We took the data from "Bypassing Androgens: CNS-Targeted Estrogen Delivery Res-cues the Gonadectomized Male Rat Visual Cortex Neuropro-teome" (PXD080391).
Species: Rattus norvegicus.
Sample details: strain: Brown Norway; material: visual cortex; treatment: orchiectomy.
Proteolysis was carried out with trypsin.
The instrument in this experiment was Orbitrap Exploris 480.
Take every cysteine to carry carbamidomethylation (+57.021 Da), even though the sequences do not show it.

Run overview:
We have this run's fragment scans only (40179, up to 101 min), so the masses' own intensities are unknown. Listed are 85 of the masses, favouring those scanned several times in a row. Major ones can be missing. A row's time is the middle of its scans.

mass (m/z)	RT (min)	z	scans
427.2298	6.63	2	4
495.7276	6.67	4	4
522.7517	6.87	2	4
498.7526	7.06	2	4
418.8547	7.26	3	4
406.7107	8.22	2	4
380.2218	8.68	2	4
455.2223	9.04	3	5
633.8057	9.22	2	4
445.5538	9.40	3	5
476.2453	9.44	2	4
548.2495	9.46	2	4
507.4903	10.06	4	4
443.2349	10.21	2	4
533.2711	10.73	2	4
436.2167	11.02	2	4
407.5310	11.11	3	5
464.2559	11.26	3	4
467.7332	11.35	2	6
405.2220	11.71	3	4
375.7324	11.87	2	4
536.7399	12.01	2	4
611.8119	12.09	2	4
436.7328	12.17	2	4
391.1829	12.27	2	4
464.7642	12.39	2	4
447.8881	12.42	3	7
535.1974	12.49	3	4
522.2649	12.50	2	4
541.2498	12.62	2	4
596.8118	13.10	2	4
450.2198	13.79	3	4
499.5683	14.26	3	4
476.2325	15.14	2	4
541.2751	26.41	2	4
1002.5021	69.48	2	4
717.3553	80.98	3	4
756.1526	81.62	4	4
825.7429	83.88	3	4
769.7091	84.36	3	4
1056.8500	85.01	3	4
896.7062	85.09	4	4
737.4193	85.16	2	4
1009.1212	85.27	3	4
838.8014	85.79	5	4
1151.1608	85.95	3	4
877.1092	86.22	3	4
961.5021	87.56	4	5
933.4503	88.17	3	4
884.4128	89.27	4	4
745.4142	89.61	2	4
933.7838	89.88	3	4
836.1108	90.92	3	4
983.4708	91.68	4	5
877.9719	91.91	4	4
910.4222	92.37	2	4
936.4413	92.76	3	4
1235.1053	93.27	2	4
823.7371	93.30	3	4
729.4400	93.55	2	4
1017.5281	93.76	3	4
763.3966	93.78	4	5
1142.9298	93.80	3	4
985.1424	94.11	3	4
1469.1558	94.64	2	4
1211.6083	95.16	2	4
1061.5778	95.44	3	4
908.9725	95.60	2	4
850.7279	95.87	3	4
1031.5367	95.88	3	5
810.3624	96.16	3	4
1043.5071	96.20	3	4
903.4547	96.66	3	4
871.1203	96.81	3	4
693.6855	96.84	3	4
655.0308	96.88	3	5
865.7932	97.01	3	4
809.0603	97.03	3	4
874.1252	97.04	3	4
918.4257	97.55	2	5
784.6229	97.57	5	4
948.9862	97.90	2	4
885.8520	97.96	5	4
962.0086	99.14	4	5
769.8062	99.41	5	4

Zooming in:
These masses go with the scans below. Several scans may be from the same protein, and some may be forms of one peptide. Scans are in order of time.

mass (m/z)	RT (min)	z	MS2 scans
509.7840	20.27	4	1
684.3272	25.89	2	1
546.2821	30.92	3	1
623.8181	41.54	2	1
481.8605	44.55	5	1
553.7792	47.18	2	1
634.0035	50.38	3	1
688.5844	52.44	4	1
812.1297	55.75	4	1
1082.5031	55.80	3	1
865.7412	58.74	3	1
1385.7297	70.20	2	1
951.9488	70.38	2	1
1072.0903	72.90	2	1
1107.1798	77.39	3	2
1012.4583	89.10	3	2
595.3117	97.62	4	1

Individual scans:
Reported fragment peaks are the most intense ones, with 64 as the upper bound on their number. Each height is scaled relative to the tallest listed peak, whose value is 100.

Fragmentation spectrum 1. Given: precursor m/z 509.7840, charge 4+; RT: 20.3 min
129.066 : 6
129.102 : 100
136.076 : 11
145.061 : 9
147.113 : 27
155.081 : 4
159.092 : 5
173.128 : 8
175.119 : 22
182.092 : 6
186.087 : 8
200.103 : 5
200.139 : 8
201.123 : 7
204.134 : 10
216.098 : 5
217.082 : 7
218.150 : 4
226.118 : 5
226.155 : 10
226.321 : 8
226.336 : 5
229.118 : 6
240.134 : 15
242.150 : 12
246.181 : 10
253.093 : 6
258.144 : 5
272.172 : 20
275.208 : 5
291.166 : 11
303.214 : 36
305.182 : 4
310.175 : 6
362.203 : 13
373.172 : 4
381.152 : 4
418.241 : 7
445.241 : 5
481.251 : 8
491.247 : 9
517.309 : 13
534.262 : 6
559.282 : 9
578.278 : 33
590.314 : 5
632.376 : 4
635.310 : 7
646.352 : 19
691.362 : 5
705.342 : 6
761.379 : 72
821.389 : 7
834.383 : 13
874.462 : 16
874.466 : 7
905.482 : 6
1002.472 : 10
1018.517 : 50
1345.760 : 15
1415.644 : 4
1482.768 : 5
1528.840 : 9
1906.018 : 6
What it could be:
  IQAKPKPKPNQN[Deamidated]LSEASGK [0.40]
  IQAKPKPKPN[Deamidated]QNLSEASGK [0.30]
  IQAKPKPKPNQ[Deamidated]NLSEASGK [0.10]
The site of the modification is ambiguous.
Fragments explained for the first candidate:
- 129.102: y(1)-H2O+
- 147.113: y(1)+
- 204.134: y(2)+
- 242.150: b(2)+
- 291.166: y(3)+
- 362.203: y(4)+
- 491.247: y(5)+
- 578.278: y(6)+
- 691.362: y(7)+
- 1345.760: b(12)+
- 1528.840: b(14)-NH3+
- 1906.018: y(18)-NH3+

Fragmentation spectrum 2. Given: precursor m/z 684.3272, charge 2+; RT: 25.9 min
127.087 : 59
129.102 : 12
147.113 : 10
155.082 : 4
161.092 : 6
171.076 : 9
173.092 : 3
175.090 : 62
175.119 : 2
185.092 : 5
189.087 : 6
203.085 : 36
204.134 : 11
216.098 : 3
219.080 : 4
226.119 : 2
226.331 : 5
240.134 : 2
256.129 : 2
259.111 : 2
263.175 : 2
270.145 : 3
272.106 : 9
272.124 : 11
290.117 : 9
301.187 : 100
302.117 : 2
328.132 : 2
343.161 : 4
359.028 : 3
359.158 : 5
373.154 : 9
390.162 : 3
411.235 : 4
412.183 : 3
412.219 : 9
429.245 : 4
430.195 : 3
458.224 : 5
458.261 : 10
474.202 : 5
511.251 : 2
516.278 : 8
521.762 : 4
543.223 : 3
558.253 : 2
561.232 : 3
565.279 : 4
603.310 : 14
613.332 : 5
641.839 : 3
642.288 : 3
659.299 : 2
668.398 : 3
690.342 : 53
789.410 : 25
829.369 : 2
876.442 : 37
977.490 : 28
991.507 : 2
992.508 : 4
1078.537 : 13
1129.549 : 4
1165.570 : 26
What it could be:
  AMSTTSVSSSQPGK [0.99]
Peaks accounted for:
- 127.087: int. PG-CO
- 129.102: y(1)-H2O+
- 147.113: y(1)+
- 155.082: int. PG
- 161.092: int. ST-CO
- 171.076: int. ST-H2O
- 175.090: a(2)+
- 189.087: int. ST
- 203.085: b(2)+
- 204.134: y(2)+
- 216.098: int. SQ
- 219.080: int. MS
- 226.119: int. QP
- 272.106: b(3)-H2O+
- 290.117: b(3)+
- 301.187: y(3)+
- 373.154: b(4)-H2O+
- 390.162: int. SSSQ
- 411.235: y(4)-H2O+
- 412.219: y(4)-NH3+
- 429.245: y(4)+
- 474.202: b(5)-H2O+
- 516.278: y(5)+
- 561.232: b(6)-H2O+
- 603.310: y(6)+
- 690.342: y(7)+
- 789.410: y(8)+
- 876.442: y(9)+
- 977.490: y(10)+
- 1078.537: y(11)+
- 1165.570: y(12)+

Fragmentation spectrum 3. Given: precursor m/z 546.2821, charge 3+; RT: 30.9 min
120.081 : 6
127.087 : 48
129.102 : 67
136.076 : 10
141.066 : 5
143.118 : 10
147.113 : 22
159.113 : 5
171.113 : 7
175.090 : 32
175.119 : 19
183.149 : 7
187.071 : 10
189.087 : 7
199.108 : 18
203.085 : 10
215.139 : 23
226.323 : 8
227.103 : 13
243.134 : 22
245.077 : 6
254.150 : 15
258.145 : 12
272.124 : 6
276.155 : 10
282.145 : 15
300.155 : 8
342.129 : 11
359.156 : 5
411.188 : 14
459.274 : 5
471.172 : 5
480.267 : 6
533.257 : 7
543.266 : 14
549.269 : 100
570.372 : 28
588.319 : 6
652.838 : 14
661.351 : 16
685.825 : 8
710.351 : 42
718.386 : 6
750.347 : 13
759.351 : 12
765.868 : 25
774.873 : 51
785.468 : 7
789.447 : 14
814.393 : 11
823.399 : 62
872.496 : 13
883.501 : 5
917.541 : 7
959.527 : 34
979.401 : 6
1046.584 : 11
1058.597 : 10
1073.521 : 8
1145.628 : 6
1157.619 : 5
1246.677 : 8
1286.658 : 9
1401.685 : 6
Relative to scan 2, this peptide measures about 269.18 Da heavier. The peaks in common include that scan's b(2)+. Moved by the same mass: that scan's y(3)+ to 570.372 (y(5)+ here), y(5)+ to 785.468 (y(7)+ here), y(6)+ to 872.496 (y(8)+ here), y(7)+ to 959.527 (y(9)+ here), y(8)+ to 1058.597 (y(10)+ here).
What it could be:
  AMSTTSVSSSQPGKLR [0.99]
Peaks accounted for:
- 175.090: a(2)+
- 175.119: y(1)+
- 203.085: b(2)+
- 480.267: y(9)++
- 570.372: y(5)+
- 785.468: y(7)+
- 872.496: y(8)+
- 959.527: y(9)+
- 1058.597: y(10)+
- 1145.628: y(11)+
- 1246.677: y(12)+

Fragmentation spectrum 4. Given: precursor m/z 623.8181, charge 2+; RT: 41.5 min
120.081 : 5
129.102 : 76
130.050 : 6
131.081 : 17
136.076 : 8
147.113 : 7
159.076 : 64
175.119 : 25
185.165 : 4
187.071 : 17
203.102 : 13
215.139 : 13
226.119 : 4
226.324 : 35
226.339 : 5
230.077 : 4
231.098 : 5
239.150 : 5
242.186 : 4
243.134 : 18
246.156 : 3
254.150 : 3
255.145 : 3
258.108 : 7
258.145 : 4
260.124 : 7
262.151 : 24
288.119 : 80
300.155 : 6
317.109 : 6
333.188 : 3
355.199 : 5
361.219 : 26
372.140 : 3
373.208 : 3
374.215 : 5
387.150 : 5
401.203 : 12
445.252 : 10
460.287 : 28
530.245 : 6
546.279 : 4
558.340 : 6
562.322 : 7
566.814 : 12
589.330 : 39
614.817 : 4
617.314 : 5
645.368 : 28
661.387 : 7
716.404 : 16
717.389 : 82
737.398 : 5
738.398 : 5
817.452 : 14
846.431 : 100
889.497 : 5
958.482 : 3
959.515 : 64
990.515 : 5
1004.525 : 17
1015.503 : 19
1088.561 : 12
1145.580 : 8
What it could be:
  TGELEQEVVSR [0.99]
Peaks accounted for:
- 131.081: a(2)+
- 159.076: b(2)+
- 175.119: y(1)+
- 187.071: int. GE
- 215.139: int. EL-CO
- 243.134: int. EL
- 258.108: int. EQ
- 260.124: a(3)+
- 262.151: y(2)+
- 288.119: b(3)+
- 300.155: int. GEL
- 361.219: y(3)+
- 373.208: a(4)+
- 387.150: int. EQE
- 401.203: b(4)+
- 460.287: y(4)+
- 530.245: b(5)+
- 589.330: y(5)+
- 614.817: prec-H2O++
- 717.389: y(6)+
- 846.431: y(7)+
- 959.515: y(8)+
- 1088.561: y(9)+
- 1145.580: y(10)+

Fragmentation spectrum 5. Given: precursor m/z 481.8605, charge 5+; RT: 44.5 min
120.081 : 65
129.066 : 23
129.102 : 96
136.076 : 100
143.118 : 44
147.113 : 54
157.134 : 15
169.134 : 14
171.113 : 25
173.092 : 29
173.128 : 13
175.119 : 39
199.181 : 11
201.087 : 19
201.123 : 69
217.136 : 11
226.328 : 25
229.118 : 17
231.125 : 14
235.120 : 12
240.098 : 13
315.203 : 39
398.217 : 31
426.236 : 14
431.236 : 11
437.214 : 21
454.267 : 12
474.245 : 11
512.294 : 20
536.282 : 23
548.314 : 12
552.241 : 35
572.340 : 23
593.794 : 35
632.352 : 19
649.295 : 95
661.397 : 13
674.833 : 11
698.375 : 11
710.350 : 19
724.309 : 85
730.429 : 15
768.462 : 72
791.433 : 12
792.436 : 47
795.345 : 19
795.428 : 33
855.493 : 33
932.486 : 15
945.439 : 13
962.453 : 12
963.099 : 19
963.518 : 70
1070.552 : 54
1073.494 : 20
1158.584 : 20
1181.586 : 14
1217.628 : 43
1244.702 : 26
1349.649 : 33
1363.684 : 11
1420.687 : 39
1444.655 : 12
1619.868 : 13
What it could be:
  QQPHQMRPSLYALSPVKEPAK [0.90]
Peaks accounted for:
- 129.102: y(1)-H2O+
- 136.076: immonium Y
- 147.113: y(1)+
- 201.123: y(2)-NH3+
- 240.098: b(2)-NH3+
- 315.203: y(3)+
- 426.236: y(4)-H2O+
- 454.267: int. PVKE
- 572.340: y(5)+
- 593.794: b(10)-NH3++
- 674.833: b(11)-H2O++
- 710.350: b(12)-H2O++
- 768.462: y(7)+
- 855.493: y(8)+
- 1073.494: b(9)-NH3+
- 1349.649: b(11)-NH3+
- 1420.687: b(12)-NH3+

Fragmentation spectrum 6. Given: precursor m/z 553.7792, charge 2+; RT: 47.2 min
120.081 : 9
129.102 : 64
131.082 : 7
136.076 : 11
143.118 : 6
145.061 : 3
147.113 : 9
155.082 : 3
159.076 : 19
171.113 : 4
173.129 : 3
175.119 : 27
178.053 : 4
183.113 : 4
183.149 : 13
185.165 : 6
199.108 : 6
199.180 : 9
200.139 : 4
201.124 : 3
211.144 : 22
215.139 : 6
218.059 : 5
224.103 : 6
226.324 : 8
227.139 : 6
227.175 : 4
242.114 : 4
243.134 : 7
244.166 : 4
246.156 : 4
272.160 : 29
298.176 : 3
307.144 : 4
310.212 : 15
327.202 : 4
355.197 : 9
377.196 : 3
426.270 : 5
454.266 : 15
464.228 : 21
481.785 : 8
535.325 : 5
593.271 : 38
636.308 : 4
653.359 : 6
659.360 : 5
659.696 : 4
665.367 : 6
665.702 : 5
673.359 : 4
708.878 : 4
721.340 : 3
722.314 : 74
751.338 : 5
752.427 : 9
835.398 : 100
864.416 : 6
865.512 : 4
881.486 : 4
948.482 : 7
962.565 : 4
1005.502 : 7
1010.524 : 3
What it could be:
  TGILEESMAR [0.99]
Peaks accounted for:
- 131.082: a(2)+
- 143.118: int. GI-CO
- 159.076: b(2)+
- 171.113: int. GI
- 175.119: y(1)+
- 199.180: int. IL-CO
- 215.139: int. LE-CO
- 227.175: int. IL
- 243.134: int. LE
- 244.166: a(3)+
- 246.156: y(2)+
- 272.160: b(3)+
- 377.196: y(3)+
- 464.228: y(4)+
- 593.271: y(5)+
- 722.314: y(6)+
- 835.398: y(7)+
- 948.482: y(8)+
- 1005.502: y(9)+

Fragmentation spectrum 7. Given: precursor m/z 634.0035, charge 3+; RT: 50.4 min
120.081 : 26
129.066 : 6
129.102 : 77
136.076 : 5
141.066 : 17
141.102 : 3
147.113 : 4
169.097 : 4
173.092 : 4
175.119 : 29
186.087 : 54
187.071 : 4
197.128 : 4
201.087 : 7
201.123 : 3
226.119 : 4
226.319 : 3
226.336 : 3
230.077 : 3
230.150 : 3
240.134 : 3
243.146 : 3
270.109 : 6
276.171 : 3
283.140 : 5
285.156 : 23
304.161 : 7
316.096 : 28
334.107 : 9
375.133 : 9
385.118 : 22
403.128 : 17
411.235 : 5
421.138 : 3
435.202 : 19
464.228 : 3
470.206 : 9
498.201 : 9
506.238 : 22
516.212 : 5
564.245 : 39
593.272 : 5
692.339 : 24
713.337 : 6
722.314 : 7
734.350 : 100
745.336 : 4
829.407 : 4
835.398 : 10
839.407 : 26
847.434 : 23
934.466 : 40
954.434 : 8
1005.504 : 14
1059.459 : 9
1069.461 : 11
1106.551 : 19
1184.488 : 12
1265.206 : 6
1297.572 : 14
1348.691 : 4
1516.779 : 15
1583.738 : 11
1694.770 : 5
Relative to scan 6, this peptide measures about 793.44 Da heavier. Recurring here: scan 6's y(1)+, y(4)+, y(5)+, y(6)+, y(7)+ and y(9)+.
What it could be:
  GQVVPANKTGILEESMAR [0.99]
Peaks accounted for:
- 175.119: y(1)+
- 186.087: b(2)+
- 283.140: int. PAN
- 285.156: b(3)+
- 411.235: int. PANK
- 464.228: y(4)+
- 593.272: y(5)+
- 722.314: y(6)+
- 835.398: y(7)+
- 1005.504: y(9)+
- 1106.551: y(10)+
- 1348.691: y(12)+
- 1516.779: y(14)+
Apparently also in the isolation window: EGM[Oxidation]SIVEAMER/2 at m/z 634.29, with b(2)+ 187.071, y(2)+ 304.161, b(3)+ 334.107, b(4)+ 421.138, y(3)+ 435.202, y(4)+ 506.238, y(6)+ 734.350, y(7)+ 847.434, y(8)+ 934.466

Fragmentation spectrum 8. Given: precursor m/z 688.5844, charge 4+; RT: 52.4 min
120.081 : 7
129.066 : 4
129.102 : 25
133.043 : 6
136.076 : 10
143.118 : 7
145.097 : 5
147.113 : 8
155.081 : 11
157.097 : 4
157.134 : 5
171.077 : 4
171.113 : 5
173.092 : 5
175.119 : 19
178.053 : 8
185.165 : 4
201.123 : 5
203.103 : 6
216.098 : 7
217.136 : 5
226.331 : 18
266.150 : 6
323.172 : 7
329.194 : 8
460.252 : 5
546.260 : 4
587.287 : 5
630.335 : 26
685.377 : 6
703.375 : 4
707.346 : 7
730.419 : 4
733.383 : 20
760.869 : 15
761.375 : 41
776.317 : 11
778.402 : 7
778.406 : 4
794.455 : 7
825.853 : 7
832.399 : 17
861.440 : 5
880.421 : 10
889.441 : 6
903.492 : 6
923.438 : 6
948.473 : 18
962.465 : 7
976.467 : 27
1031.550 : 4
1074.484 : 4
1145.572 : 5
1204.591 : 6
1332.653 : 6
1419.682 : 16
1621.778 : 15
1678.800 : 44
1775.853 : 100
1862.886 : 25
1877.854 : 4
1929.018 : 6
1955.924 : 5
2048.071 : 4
What it could be:
  TARPFGMQSPGTTSQIEQSPMMGRR [0.99]
Peaks accounted for:
- 120.081: immonium F
- 145.097: a(2)+
- 155.081: b(2)-H2O+
- 173.092: b(2)+
- 175.119: y(1)+
- 203.103: int. TT
- 216.098: int. QS
- 329.194: b(3)+
- 546.260: y(9)++
- 630.335: b(6)+
- 733.383: a(7)+
- 760.869: y(13)++
- 761.375: b(7)+
- 861.440: a(8)+
- 889.441: b(8)+
- 923.438: y(17)-NH3++
- 948.473: a(9)+
- 962.465: y(8)+
- 976.467: b(9)+
- 1074.484: y(9)-NH3+
- 1204.591: y(10)+
- 1621.778: y(14)+
- 1678.800: y(15)+
- 1775.853: y(16)+
- 1862.886: y(17)+
Apparently also in the isolation window: HGGGIVADLSQQSLKDGVER/3 at m/z 689.36, with y(4)+ 460.252, y(6)+ 703.375, b(8)+ 707.346, y(8)+ 903.492, y(9)+ 1031.550

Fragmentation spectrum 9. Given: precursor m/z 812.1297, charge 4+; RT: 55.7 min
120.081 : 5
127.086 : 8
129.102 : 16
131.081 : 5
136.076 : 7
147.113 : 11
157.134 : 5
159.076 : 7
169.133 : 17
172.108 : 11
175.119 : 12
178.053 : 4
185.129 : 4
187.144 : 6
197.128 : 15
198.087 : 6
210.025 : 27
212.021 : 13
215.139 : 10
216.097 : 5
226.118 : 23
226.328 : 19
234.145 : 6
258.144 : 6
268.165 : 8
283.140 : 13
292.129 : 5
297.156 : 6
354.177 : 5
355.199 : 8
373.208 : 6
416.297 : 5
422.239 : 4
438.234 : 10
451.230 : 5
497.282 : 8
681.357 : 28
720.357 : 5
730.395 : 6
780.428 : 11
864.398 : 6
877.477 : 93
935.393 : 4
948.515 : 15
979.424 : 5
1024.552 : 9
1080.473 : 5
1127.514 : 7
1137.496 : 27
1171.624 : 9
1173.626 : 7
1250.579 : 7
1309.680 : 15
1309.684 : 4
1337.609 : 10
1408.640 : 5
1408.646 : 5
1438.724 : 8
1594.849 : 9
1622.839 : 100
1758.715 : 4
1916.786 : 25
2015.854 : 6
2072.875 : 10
What it could be:
  ASGANYSFHKESSCFQDVGPQAPVGSVYQK [0.90]
Peaks accounted for:
- 120.081: immonium F
- 129.102: y(1)-H2O+
- 131.081: a(2)+
- 136.076: immonium Y
- 147.113: y(1)+
- 159.076: b(2)+
- 198.087: b(3)-H2O+
- 216.097: b(3)+
- 258.144: y(2)-NH3+
- 268.165: int. APV
- 283.140: int. GPQ
- 297.156: int. PQA
- 354.177: int. GPQA
- 438.234: y(3)+
- 681.357: y(6)+
- 780.428: y(7)+
- 877.477: y(8)+
- 935.393: b(9)+
- 948.515: y(9)+
- 1173.626: y(11)+
- 1916.786: b(17)+
- 2015.854: b(18)+
- 2072.875: b(19)+

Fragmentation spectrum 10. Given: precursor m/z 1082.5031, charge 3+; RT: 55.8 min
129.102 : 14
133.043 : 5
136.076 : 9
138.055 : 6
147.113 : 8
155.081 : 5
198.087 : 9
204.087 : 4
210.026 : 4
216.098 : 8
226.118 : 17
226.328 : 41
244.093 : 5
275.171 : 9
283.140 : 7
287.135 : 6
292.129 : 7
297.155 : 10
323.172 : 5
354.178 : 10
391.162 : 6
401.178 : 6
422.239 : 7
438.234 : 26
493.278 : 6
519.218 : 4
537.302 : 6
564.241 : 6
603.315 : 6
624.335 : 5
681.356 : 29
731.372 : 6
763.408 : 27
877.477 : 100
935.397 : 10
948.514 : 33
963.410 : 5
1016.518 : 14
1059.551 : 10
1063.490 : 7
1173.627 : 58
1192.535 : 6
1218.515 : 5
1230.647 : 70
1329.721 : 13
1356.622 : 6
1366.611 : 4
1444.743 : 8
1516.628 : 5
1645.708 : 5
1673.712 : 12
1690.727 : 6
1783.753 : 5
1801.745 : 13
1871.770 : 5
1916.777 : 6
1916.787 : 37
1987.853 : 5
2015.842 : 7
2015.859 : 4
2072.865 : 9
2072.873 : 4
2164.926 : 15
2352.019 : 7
The same neutral mass as scan 9, in a different charge state and at about the same time. Recurring here: that scan's b(18)+, b(19)+, y(1)+, y(3)+, y(6)+, y(8)+, y(9)+ and y(11)+.
What it could be:
  ASGANYSFHKESSCFQDVGPQAPVGSVYQK [0.99]
Peaks accounted for:
- 129.102: y(1)-H2O+
- 133.043: immonium C(cam)
- 136.076: immonium Y
- 147.113: y(1)+
- 155.081: int. GP
- 198.087: b(3)-H2O+
- 216.098: b(3)+
- 226.118: int. PQ
- 244.093: int. QD
- 275.171: y(2)+
- 283.140: int. GPQ
- 287.135: b(4)+
- 292.129: int. YQ
- 297.155: int. PQA
- 354.178: int. GPQA
- 391.162: int. FQD
- 401.178: b(5)+
- 438.234: y(3)+
- 493.278: int. PQAPV
- 537.302: y(4)+
- 564.241: b(6)+
- 603.315: int. PVGSVY
- 624.335: y(5)+
- 681.356: y(6)+
- 877.477: y(8)+
- 935.397: b(9)+
- 948.514: y(9)+
- 1059.551: y(10)-NH3+
- 1063.490: b(10)+
- 1173.627: y(11)+
- 1192.535: b(11)+
- 1230.647: y(12)+
- 1329.721: y(13)+
- 1366.611: b(13)+
- 1444.743: y(14)+
- 1645.708: a(15)+
- 1673.712: b(15)+
- 1783.753: b(16)-H2O+
- 1801.745: b(16)+
- 1916.787: b(17)+
- 1987.853: a(18)+
- 2015.859: b(18)+
- 2072.873: b(19)+

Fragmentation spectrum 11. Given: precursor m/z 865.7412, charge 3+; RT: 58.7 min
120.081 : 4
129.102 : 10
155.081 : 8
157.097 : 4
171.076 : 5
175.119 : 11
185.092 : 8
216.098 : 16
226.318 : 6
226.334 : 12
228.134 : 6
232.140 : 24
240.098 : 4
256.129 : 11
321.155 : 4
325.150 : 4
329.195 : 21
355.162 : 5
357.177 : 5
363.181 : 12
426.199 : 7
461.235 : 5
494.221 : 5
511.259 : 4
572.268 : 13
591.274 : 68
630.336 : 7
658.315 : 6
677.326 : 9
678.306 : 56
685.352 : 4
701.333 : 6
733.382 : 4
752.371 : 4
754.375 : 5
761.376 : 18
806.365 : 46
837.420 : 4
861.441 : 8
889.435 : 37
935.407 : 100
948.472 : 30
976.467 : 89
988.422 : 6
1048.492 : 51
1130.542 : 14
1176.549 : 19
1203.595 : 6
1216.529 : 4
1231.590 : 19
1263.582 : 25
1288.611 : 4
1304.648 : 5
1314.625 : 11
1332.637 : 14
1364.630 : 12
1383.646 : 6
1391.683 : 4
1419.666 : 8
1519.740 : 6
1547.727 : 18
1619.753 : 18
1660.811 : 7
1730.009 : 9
Compared with scan 8, the neutral mass is about 156.11 Da lighter. Recurring here: that scan's b(3)+, b(6)+, b(7)+, b(8)+, b(9)+ and y(1)+. Shifted by that mass: scan 8's y(8)+ to 806.365 (y(7)+ here), y(10)+ to 1048.492 (y(9)+ here), y(16)+ to 1619.753 (y(15)+ here).
What it could be:
  TARPFGMQSPGTTSQIEQSPMMGR [0.99]
Peaks accounted for:
- 120.081: immonium F
- 155.081: b(2)-H2O+
- 157.097: int. SP-CO
- 175.119: y(1)+
- 185.092: int. SP
- 216.098: int. QS
- 232.140: y(2)+
- 256.129: int. PGT
- 329.195: b(3)+
- 357.177: int. PGTT
- 363.181: y(3)+
- 494.221: y(4)+
- 572.268: int. PGTTSQ
- 591.274: y(5)+
- 630.336: b(6)+
- 658.315: b(13)-NH3++
- 678.306: y(6)+
- 701.333: b(14)-H2O++
- 733.382: a(7)+
- 761.376: b(7)+
- 806.365: y(7)+
- 861.441: a(8)+
- 889.435: b(8)+
- 935.407: y(8)+
- 948.472: a(9)+
- 976.467: b(9)+
- 1048.492: y(9)+
- 1130.542: b(11)+
- 1176.549: y(10)+
- 1203.595: a(12)+
- 1231.590: b(12)+
- 1263.582: y(11)+
- 1304.648: a(13)+
- 1314.625: b(13)-H2O+
- 1332.637: b(13)+
- 1364.630: y(12)+
- 1419.666: b(14)+
- 1519.740: a(15)+
- 1547.727: b(15)+
- 1619.753: y(15)+
- 1660.811: b(16)+

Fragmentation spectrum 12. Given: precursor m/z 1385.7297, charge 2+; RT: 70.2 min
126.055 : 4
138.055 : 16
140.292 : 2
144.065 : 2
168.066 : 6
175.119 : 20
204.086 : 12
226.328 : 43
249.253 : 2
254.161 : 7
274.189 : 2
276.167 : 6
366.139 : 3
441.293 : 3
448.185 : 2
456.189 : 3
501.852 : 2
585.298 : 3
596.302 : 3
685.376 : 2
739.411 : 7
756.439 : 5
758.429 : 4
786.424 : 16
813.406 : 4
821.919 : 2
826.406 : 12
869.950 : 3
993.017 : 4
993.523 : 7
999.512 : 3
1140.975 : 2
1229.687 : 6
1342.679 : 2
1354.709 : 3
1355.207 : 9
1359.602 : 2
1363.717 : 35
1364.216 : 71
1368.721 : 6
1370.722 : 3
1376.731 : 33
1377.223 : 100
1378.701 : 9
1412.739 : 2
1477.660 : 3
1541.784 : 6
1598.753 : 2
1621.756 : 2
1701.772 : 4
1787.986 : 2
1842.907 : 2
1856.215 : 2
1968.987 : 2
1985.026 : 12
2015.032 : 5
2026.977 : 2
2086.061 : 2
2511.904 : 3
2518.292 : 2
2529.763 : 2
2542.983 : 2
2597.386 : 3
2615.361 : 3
What it could be:
  RPLGNFTPPPTYAETLSTAPVASQVR [0.90]
Peaks accounted for:
- 175.119: y(1)+
- 254.161: b(2)+
- 274.189: y(2)+
- 685.376: b(6)+
- 739.411: y(7)-NH3+
- 756.439: y(7)+
- 758.429: a(7)+
- 786.424: b(7)+
- 813.406: b(15)-NH3++
- 821.919: b(15)++
- 869.950: b(16)-NH3++
- 993.017: y(19)++
- 993.523: y(19)++ 13C
- 999.512: b(19)-NH3++
- 1229.687: y(12)+
- 1376.731: prec-H2O++
- 1377.223: prec-NH3++
- 1412.739: b(13)+
- 1541.784: b(14)+
- 1842.907: b(17)+
- 1985.026: y(19)+
- 2015.032: b(19)+
- 2086.061: y(20)+

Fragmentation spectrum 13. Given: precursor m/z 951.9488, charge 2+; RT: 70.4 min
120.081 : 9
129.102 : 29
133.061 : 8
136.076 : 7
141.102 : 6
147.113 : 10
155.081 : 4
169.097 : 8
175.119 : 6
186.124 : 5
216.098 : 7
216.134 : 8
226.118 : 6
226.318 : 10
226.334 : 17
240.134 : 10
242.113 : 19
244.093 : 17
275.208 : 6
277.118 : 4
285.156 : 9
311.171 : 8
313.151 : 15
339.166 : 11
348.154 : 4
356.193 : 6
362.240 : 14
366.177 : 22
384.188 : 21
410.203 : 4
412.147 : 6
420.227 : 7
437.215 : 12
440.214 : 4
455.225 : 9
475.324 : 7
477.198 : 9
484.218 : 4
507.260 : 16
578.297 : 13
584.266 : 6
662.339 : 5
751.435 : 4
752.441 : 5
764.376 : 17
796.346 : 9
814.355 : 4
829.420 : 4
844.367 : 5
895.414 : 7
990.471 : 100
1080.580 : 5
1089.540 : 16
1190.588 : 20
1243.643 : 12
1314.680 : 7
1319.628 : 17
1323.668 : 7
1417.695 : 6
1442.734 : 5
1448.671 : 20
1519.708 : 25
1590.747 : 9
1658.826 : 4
What it could be:
  SGPAAAEETVPEWASCLK [0.99]
Peaks accounted for:
- 129.102: y(1)-H2O+
- 141.102: int. PA-CO
- 147.113: y(1)+
- 155.081: int. GP
- 169.097: int. PA
- 226.118: int. GPA
- 240.134: int. PAA
- 242.113: b(3)+
- 285.156: a(4)+
- 311.171: int. PAAA
- 313.151: b(4)+
- 356.193: a(5)+
- 366.177: b(5)-H2O+
- 384.188: b(5)+
- 420.227: y(3)+
- 437.215: b(6)-H2O+
- 440.214: int. PAAAE
- 455.225: b(6)+
- 484.218: int. PEWA
- 507.260: y(4)+
- 578.297: y(5)+
- 584.266: b(7)+
- 764.376: y(6)+
- 796.346: b(9)-H2O+
- 814.355: b(9)+
- 895.414: b(10)-H2O+
- 990.471: y(8)+
- 1089.540: y(9)+
- 1190.588: y(10)+
- 1319.628: y(11)+
- 1448.671: y(12)+
- 1519.708: y(13)+
- 1590.747: y(14)+

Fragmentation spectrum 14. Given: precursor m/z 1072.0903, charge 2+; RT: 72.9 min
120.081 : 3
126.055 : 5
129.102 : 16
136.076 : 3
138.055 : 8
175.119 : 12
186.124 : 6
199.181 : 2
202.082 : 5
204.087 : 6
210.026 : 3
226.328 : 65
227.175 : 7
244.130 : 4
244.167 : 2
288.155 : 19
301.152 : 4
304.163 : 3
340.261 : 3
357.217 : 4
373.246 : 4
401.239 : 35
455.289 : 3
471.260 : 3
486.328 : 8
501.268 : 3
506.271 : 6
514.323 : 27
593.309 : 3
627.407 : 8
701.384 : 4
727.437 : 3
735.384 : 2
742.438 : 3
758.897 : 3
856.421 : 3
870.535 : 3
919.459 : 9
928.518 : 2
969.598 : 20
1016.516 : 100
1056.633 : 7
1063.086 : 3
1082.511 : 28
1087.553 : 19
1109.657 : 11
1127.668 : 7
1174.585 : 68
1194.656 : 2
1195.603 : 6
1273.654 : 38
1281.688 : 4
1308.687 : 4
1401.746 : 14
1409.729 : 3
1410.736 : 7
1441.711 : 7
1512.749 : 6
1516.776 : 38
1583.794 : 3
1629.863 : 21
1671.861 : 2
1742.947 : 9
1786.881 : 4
What it could be:
  SSILLIDKVSAPPSAASPFSR [0.99]
Peaks accounted for:
- 120.081: immonium F
- 175.119: y(1)+
- 199.181: int. IL-CO
- 227.175: int. IL
- 244.130: int. DK
- 288.155: b(3)+
- 340.261: int. ILL
- 373.246: a(4)+
- 401.239: b(4)+
- 455.289: int. LLID
- 486.328: a(5)+
- 506.271: y(4)+
- 514.323: b(5)+
- 593.309: y(5)+
- 627.407: b(6)+
- 701.384: y(14)++
- 735.384: y(7)+
- 742.438: b(7)+
- 758.897: y(15)++
- 870.535: b(8)+
- 919.459: y(9)+
- 928.518: y(18)++
- 969.598: b(9)+
- 1016.516: y(10)+
- 1056.633: b(10)+
- 1063.086: prec-H2O++
- 1087.553: y(11)+
- 1109.657: b(11)-H2O+
- 1127.668: b(11)+
- 1174.585: y(12)+
- 1273.654: y(13)+
- 1401.746: y(14)+
- 1516.776: y(15)+
- 1629.863: y(16)+
- 1742.947: y(17)+

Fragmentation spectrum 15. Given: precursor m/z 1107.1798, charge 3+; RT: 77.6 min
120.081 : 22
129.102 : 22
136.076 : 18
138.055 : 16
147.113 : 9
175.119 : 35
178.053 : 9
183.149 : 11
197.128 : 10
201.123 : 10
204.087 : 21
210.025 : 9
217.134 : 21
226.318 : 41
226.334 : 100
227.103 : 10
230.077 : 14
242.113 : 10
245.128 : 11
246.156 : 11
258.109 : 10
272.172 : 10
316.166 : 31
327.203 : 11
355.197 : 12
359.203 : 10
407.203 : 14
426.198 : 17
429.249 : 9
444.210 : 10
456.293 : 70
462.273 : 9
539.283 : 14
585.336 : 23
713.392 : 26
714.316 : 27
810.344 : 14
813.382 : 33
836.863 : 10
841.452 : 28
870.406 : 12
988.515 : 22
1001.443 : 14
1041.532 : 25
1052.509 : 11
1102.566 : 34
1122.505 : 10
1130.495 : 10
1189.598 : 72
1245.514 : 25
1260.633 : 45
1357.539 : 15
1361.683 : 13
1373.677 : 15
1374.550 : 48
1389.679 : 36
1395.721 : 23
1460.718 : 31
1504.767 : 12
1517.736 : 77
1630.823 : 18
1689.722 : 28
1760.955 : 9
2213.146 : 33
What it could be:
  QRDQGEVGMEDEPFALGAEASNFQQEPIAR [0.99]
Peaks accounted for:
- 120.081: immonium F
- 175.119: y(1)+
- 217.134: int. PF-CO
- 227.103: int. EP
- 245.128: int. PF
- 246.156: y(2)+
- 258.109: int. QE
- 316.166: int. PFA
- 429.249: int. PFAL
- 456.293: y(4)+
- 585.336: y(5)+
- 713.392: y(6)+
- 714.316: b(6)+
- 813.382: b(7)+
- 841.452: y(7)+
- 870.406: b(8)+
- 988.515: y(8)+
- 1001.443: b(9)+
- 1102.566: y(9)+
- 1130.495: b(10)+
- 1189.598: y(10)+
- 1245.514: b(11)+
- 1260.633: y(11)+
- 1357.539: b(12)-NH3+
- 1374.550: b(12)+
- 1389.679: y(12)+
- 1460.718: y(13)+
- 1517.736: y(14)+
- 1630.823: y(15)+
- 1689.722: b(15)+

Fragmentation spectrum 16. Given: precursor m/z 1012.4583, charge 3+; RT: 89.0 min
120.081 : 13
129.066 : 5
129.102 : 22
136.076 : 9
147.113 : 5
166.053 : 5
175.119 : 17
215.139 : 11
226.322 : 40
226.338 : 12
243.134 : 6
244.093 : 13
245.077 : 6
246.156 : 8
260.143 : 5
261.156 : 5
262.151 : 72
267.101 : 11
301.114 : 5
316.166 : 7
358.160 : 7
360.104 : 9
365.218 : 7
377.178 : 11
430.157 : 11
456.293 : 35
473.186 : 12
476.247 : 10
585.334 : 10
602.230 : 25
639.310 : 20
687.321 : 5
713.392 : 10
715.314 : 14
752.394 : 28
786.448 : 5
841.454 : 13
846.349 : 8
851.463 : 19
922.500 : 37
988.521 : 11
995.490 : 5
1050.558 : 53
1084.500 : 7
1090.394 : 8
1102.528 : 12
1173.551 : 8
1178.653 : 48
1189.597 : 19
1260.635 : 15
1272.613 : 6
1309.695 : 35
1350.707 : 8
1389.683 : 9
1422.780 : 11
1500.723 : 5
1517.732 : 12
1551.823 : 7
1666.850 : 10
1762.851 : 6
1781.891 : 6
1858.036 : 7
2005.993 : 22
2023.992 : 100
Against scan 15, the neutral mass is about 284.16 Da lighter. Recurring here: that scan's y(5)+, y(6)+, y(7)+, y(8)+, y(10)+, y(11)+, y(12)+ and y(14)+. Shifted by that mass: that scan's b(6)+ to 430.157 (b(4)+ here), b(12)+ to 1090.394 (b(10)+ here).
What it could be:
  DQGEVGMEDEPFALGAEASNFQQEPIAR [0.99]
Peaks accounted for:
- 120.081: immonium F
- 175.119: y(1)+
- 244.093: b(2)+
- 246.156: y(2)+
- 301.114: b(3)+
- 316.166: int. PFA
- 430.157: b(4)+
- 456.293: y(4)+
- 585.334: y(5)+
- 713.392: y(6)+
- 841.454: y(7)+
- 988.521: y(8)+
- 1090.394: b(10)+
- 1189.597: y(10)+
- 1260.635: y(11)+
- 1389.683: y(12)+
- 1517.732: y(14)+
Apparently also in the isolation window: ELDDELMKQAVLYVDSR/2 at m/z 1012.50, with b(2)+ 243.134, y(2)+ 262.151, b(3)+ 358.160, y(3)+ 377.178, b(4)+ 473.186, y(4)+ 476.247, b(5)+ 602.230, y(5)+ 639.310, b(6)+ 715.314, y(6)+ 752.394, b(7)+ 846.349, y(7)+ 851.463, y(8)+ 922.500, y(9)+ 1050.558, b(10)+ 1173.551, y(10)+ 1178.653, b(11)+ 1272.613, y(11)+ 1309.695, y(12)+ 1422.780, y(13)+ 1551.823, y(14)+ 1666.850, b(15)+ 1762.851

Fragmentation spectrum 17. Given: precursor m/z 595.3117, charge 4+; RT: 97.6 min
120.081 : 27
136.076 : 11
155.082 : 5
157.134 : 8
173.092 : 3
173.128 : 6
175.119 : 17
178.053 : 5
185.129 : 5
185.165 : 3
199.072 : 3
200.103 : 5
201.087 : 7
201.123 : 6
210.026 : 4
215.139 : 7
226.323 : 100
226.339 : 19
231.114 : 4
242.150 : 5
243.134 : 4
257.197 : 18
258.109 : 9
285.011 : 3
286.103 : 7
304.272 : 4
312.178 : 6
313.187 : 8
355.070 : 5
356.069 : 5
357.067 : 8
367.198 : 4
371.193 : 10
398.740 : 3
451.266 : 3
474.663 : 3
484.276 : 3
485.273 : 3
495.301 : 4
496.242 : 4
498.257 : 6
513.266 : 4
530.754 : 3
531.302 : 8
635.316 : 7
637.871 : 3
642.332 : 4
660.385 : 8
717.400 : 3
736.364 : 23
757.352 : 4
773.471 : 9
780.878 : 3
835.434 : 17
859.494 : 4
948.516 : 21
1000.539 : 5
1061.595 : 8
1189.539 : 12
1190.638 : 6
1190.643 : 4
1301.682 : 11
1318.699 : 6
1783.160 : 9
What it could be:
  QALAEFDTAIQEILVTHWHR [0.99]
Peaks accounted for:
- 120.081: immonium F
- 175.119: y(1)+
- 200.103: b(2)+
- 312.178: y(2)+
- 313.187: b(3)+
- 367.198: b(4)-NH3+
- 371.193: int. IQE
- 451.266: int. LVTH
- 484.276: int. IQEI
- 485.273: a(5)+
- 496.242: b(5)-NH3+
- 498.257: y(3)+
- 513.266: b(5)+
- 531.302: y(8)++
- 635.316: y(4)+
- 736.364: y(5)+
- 757.352: b(7)-H2O+
- 835.434: y(6)+
- 948.516: y(7)+
- 1061.595: y(8)+
- 1190.643: y(9)+
- 1301.682: y(10)-NH3+
- 1318.699: y(10)+

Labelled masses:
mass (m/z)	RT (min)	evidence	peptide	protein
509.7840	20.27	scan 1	IQAKPKPKPNQN[Deamidated]LSEASGK (site uncertain)	Synpo
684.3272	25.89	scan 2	AMSTTSVSSSQPGK	Dbnl
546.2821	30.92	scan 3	AMSTTSVSSSQPGKLR	Dbnl
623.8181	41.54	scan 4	TGELEQEVVSR	Dbnl
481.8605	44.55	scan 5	QQPHQMRPSLYALSPVKEPAK	Synpo
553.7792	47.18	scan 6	TGILEESMAR	Synpo
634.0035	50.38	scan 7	GQVVPANKTGILEESMAR	Synpo
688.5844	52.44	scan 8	TARPFGMQSPGTTSQIEQSPMMGRR	Synpo
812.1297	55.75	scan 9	ASGANYSFHKESSCFQDVGPQAPVGSVYQK	Dbnl
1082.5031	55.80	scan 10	ASGANYSFHKESSCFQDVGPQAPVGSVYQK	Dbnl
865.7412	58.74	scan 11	TARPFGMQSPGTTSQIEQSPMMGR	Synpo
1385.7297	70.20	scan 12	RPLGNFTPPPTYAETLSTAPVASQVR	Synpo
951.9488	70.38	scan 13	SGPAAAEETVPEWASCLK	Synpo
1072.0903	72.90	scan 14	SSILLIDKVSAPPSAASPFSR	Synpo
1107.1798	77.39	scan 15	QRDQGEVGMEDEPFALGAEASNFQQEPIAR	Synpo
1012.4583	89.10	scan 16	DQGEVGMEDEPFALGAEASNFQQEPIAR	Synpo
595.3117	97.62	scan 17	QALAEFDTAIQEILVTHWHR	Lactb2

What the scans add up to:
- Scans 1, 5, 6, 7, 8, 11, 12, 13, 14, 15 and 16: 11 peptides of Synaptopodin (Synpo, Q9Z327). These scans cover residues 385-405, 472-496, 543-568, 589-606, 641-670, 673-690, 694-712 and 794-814 of its 931 residues.
- Scans 2, 3, 4, 9 and 10: 4 peptides of Drebrin-like protein (Dbnl, Q9JHL4). These scans cover residues 135-164, 240-250 and 275-290 of its 436 residues.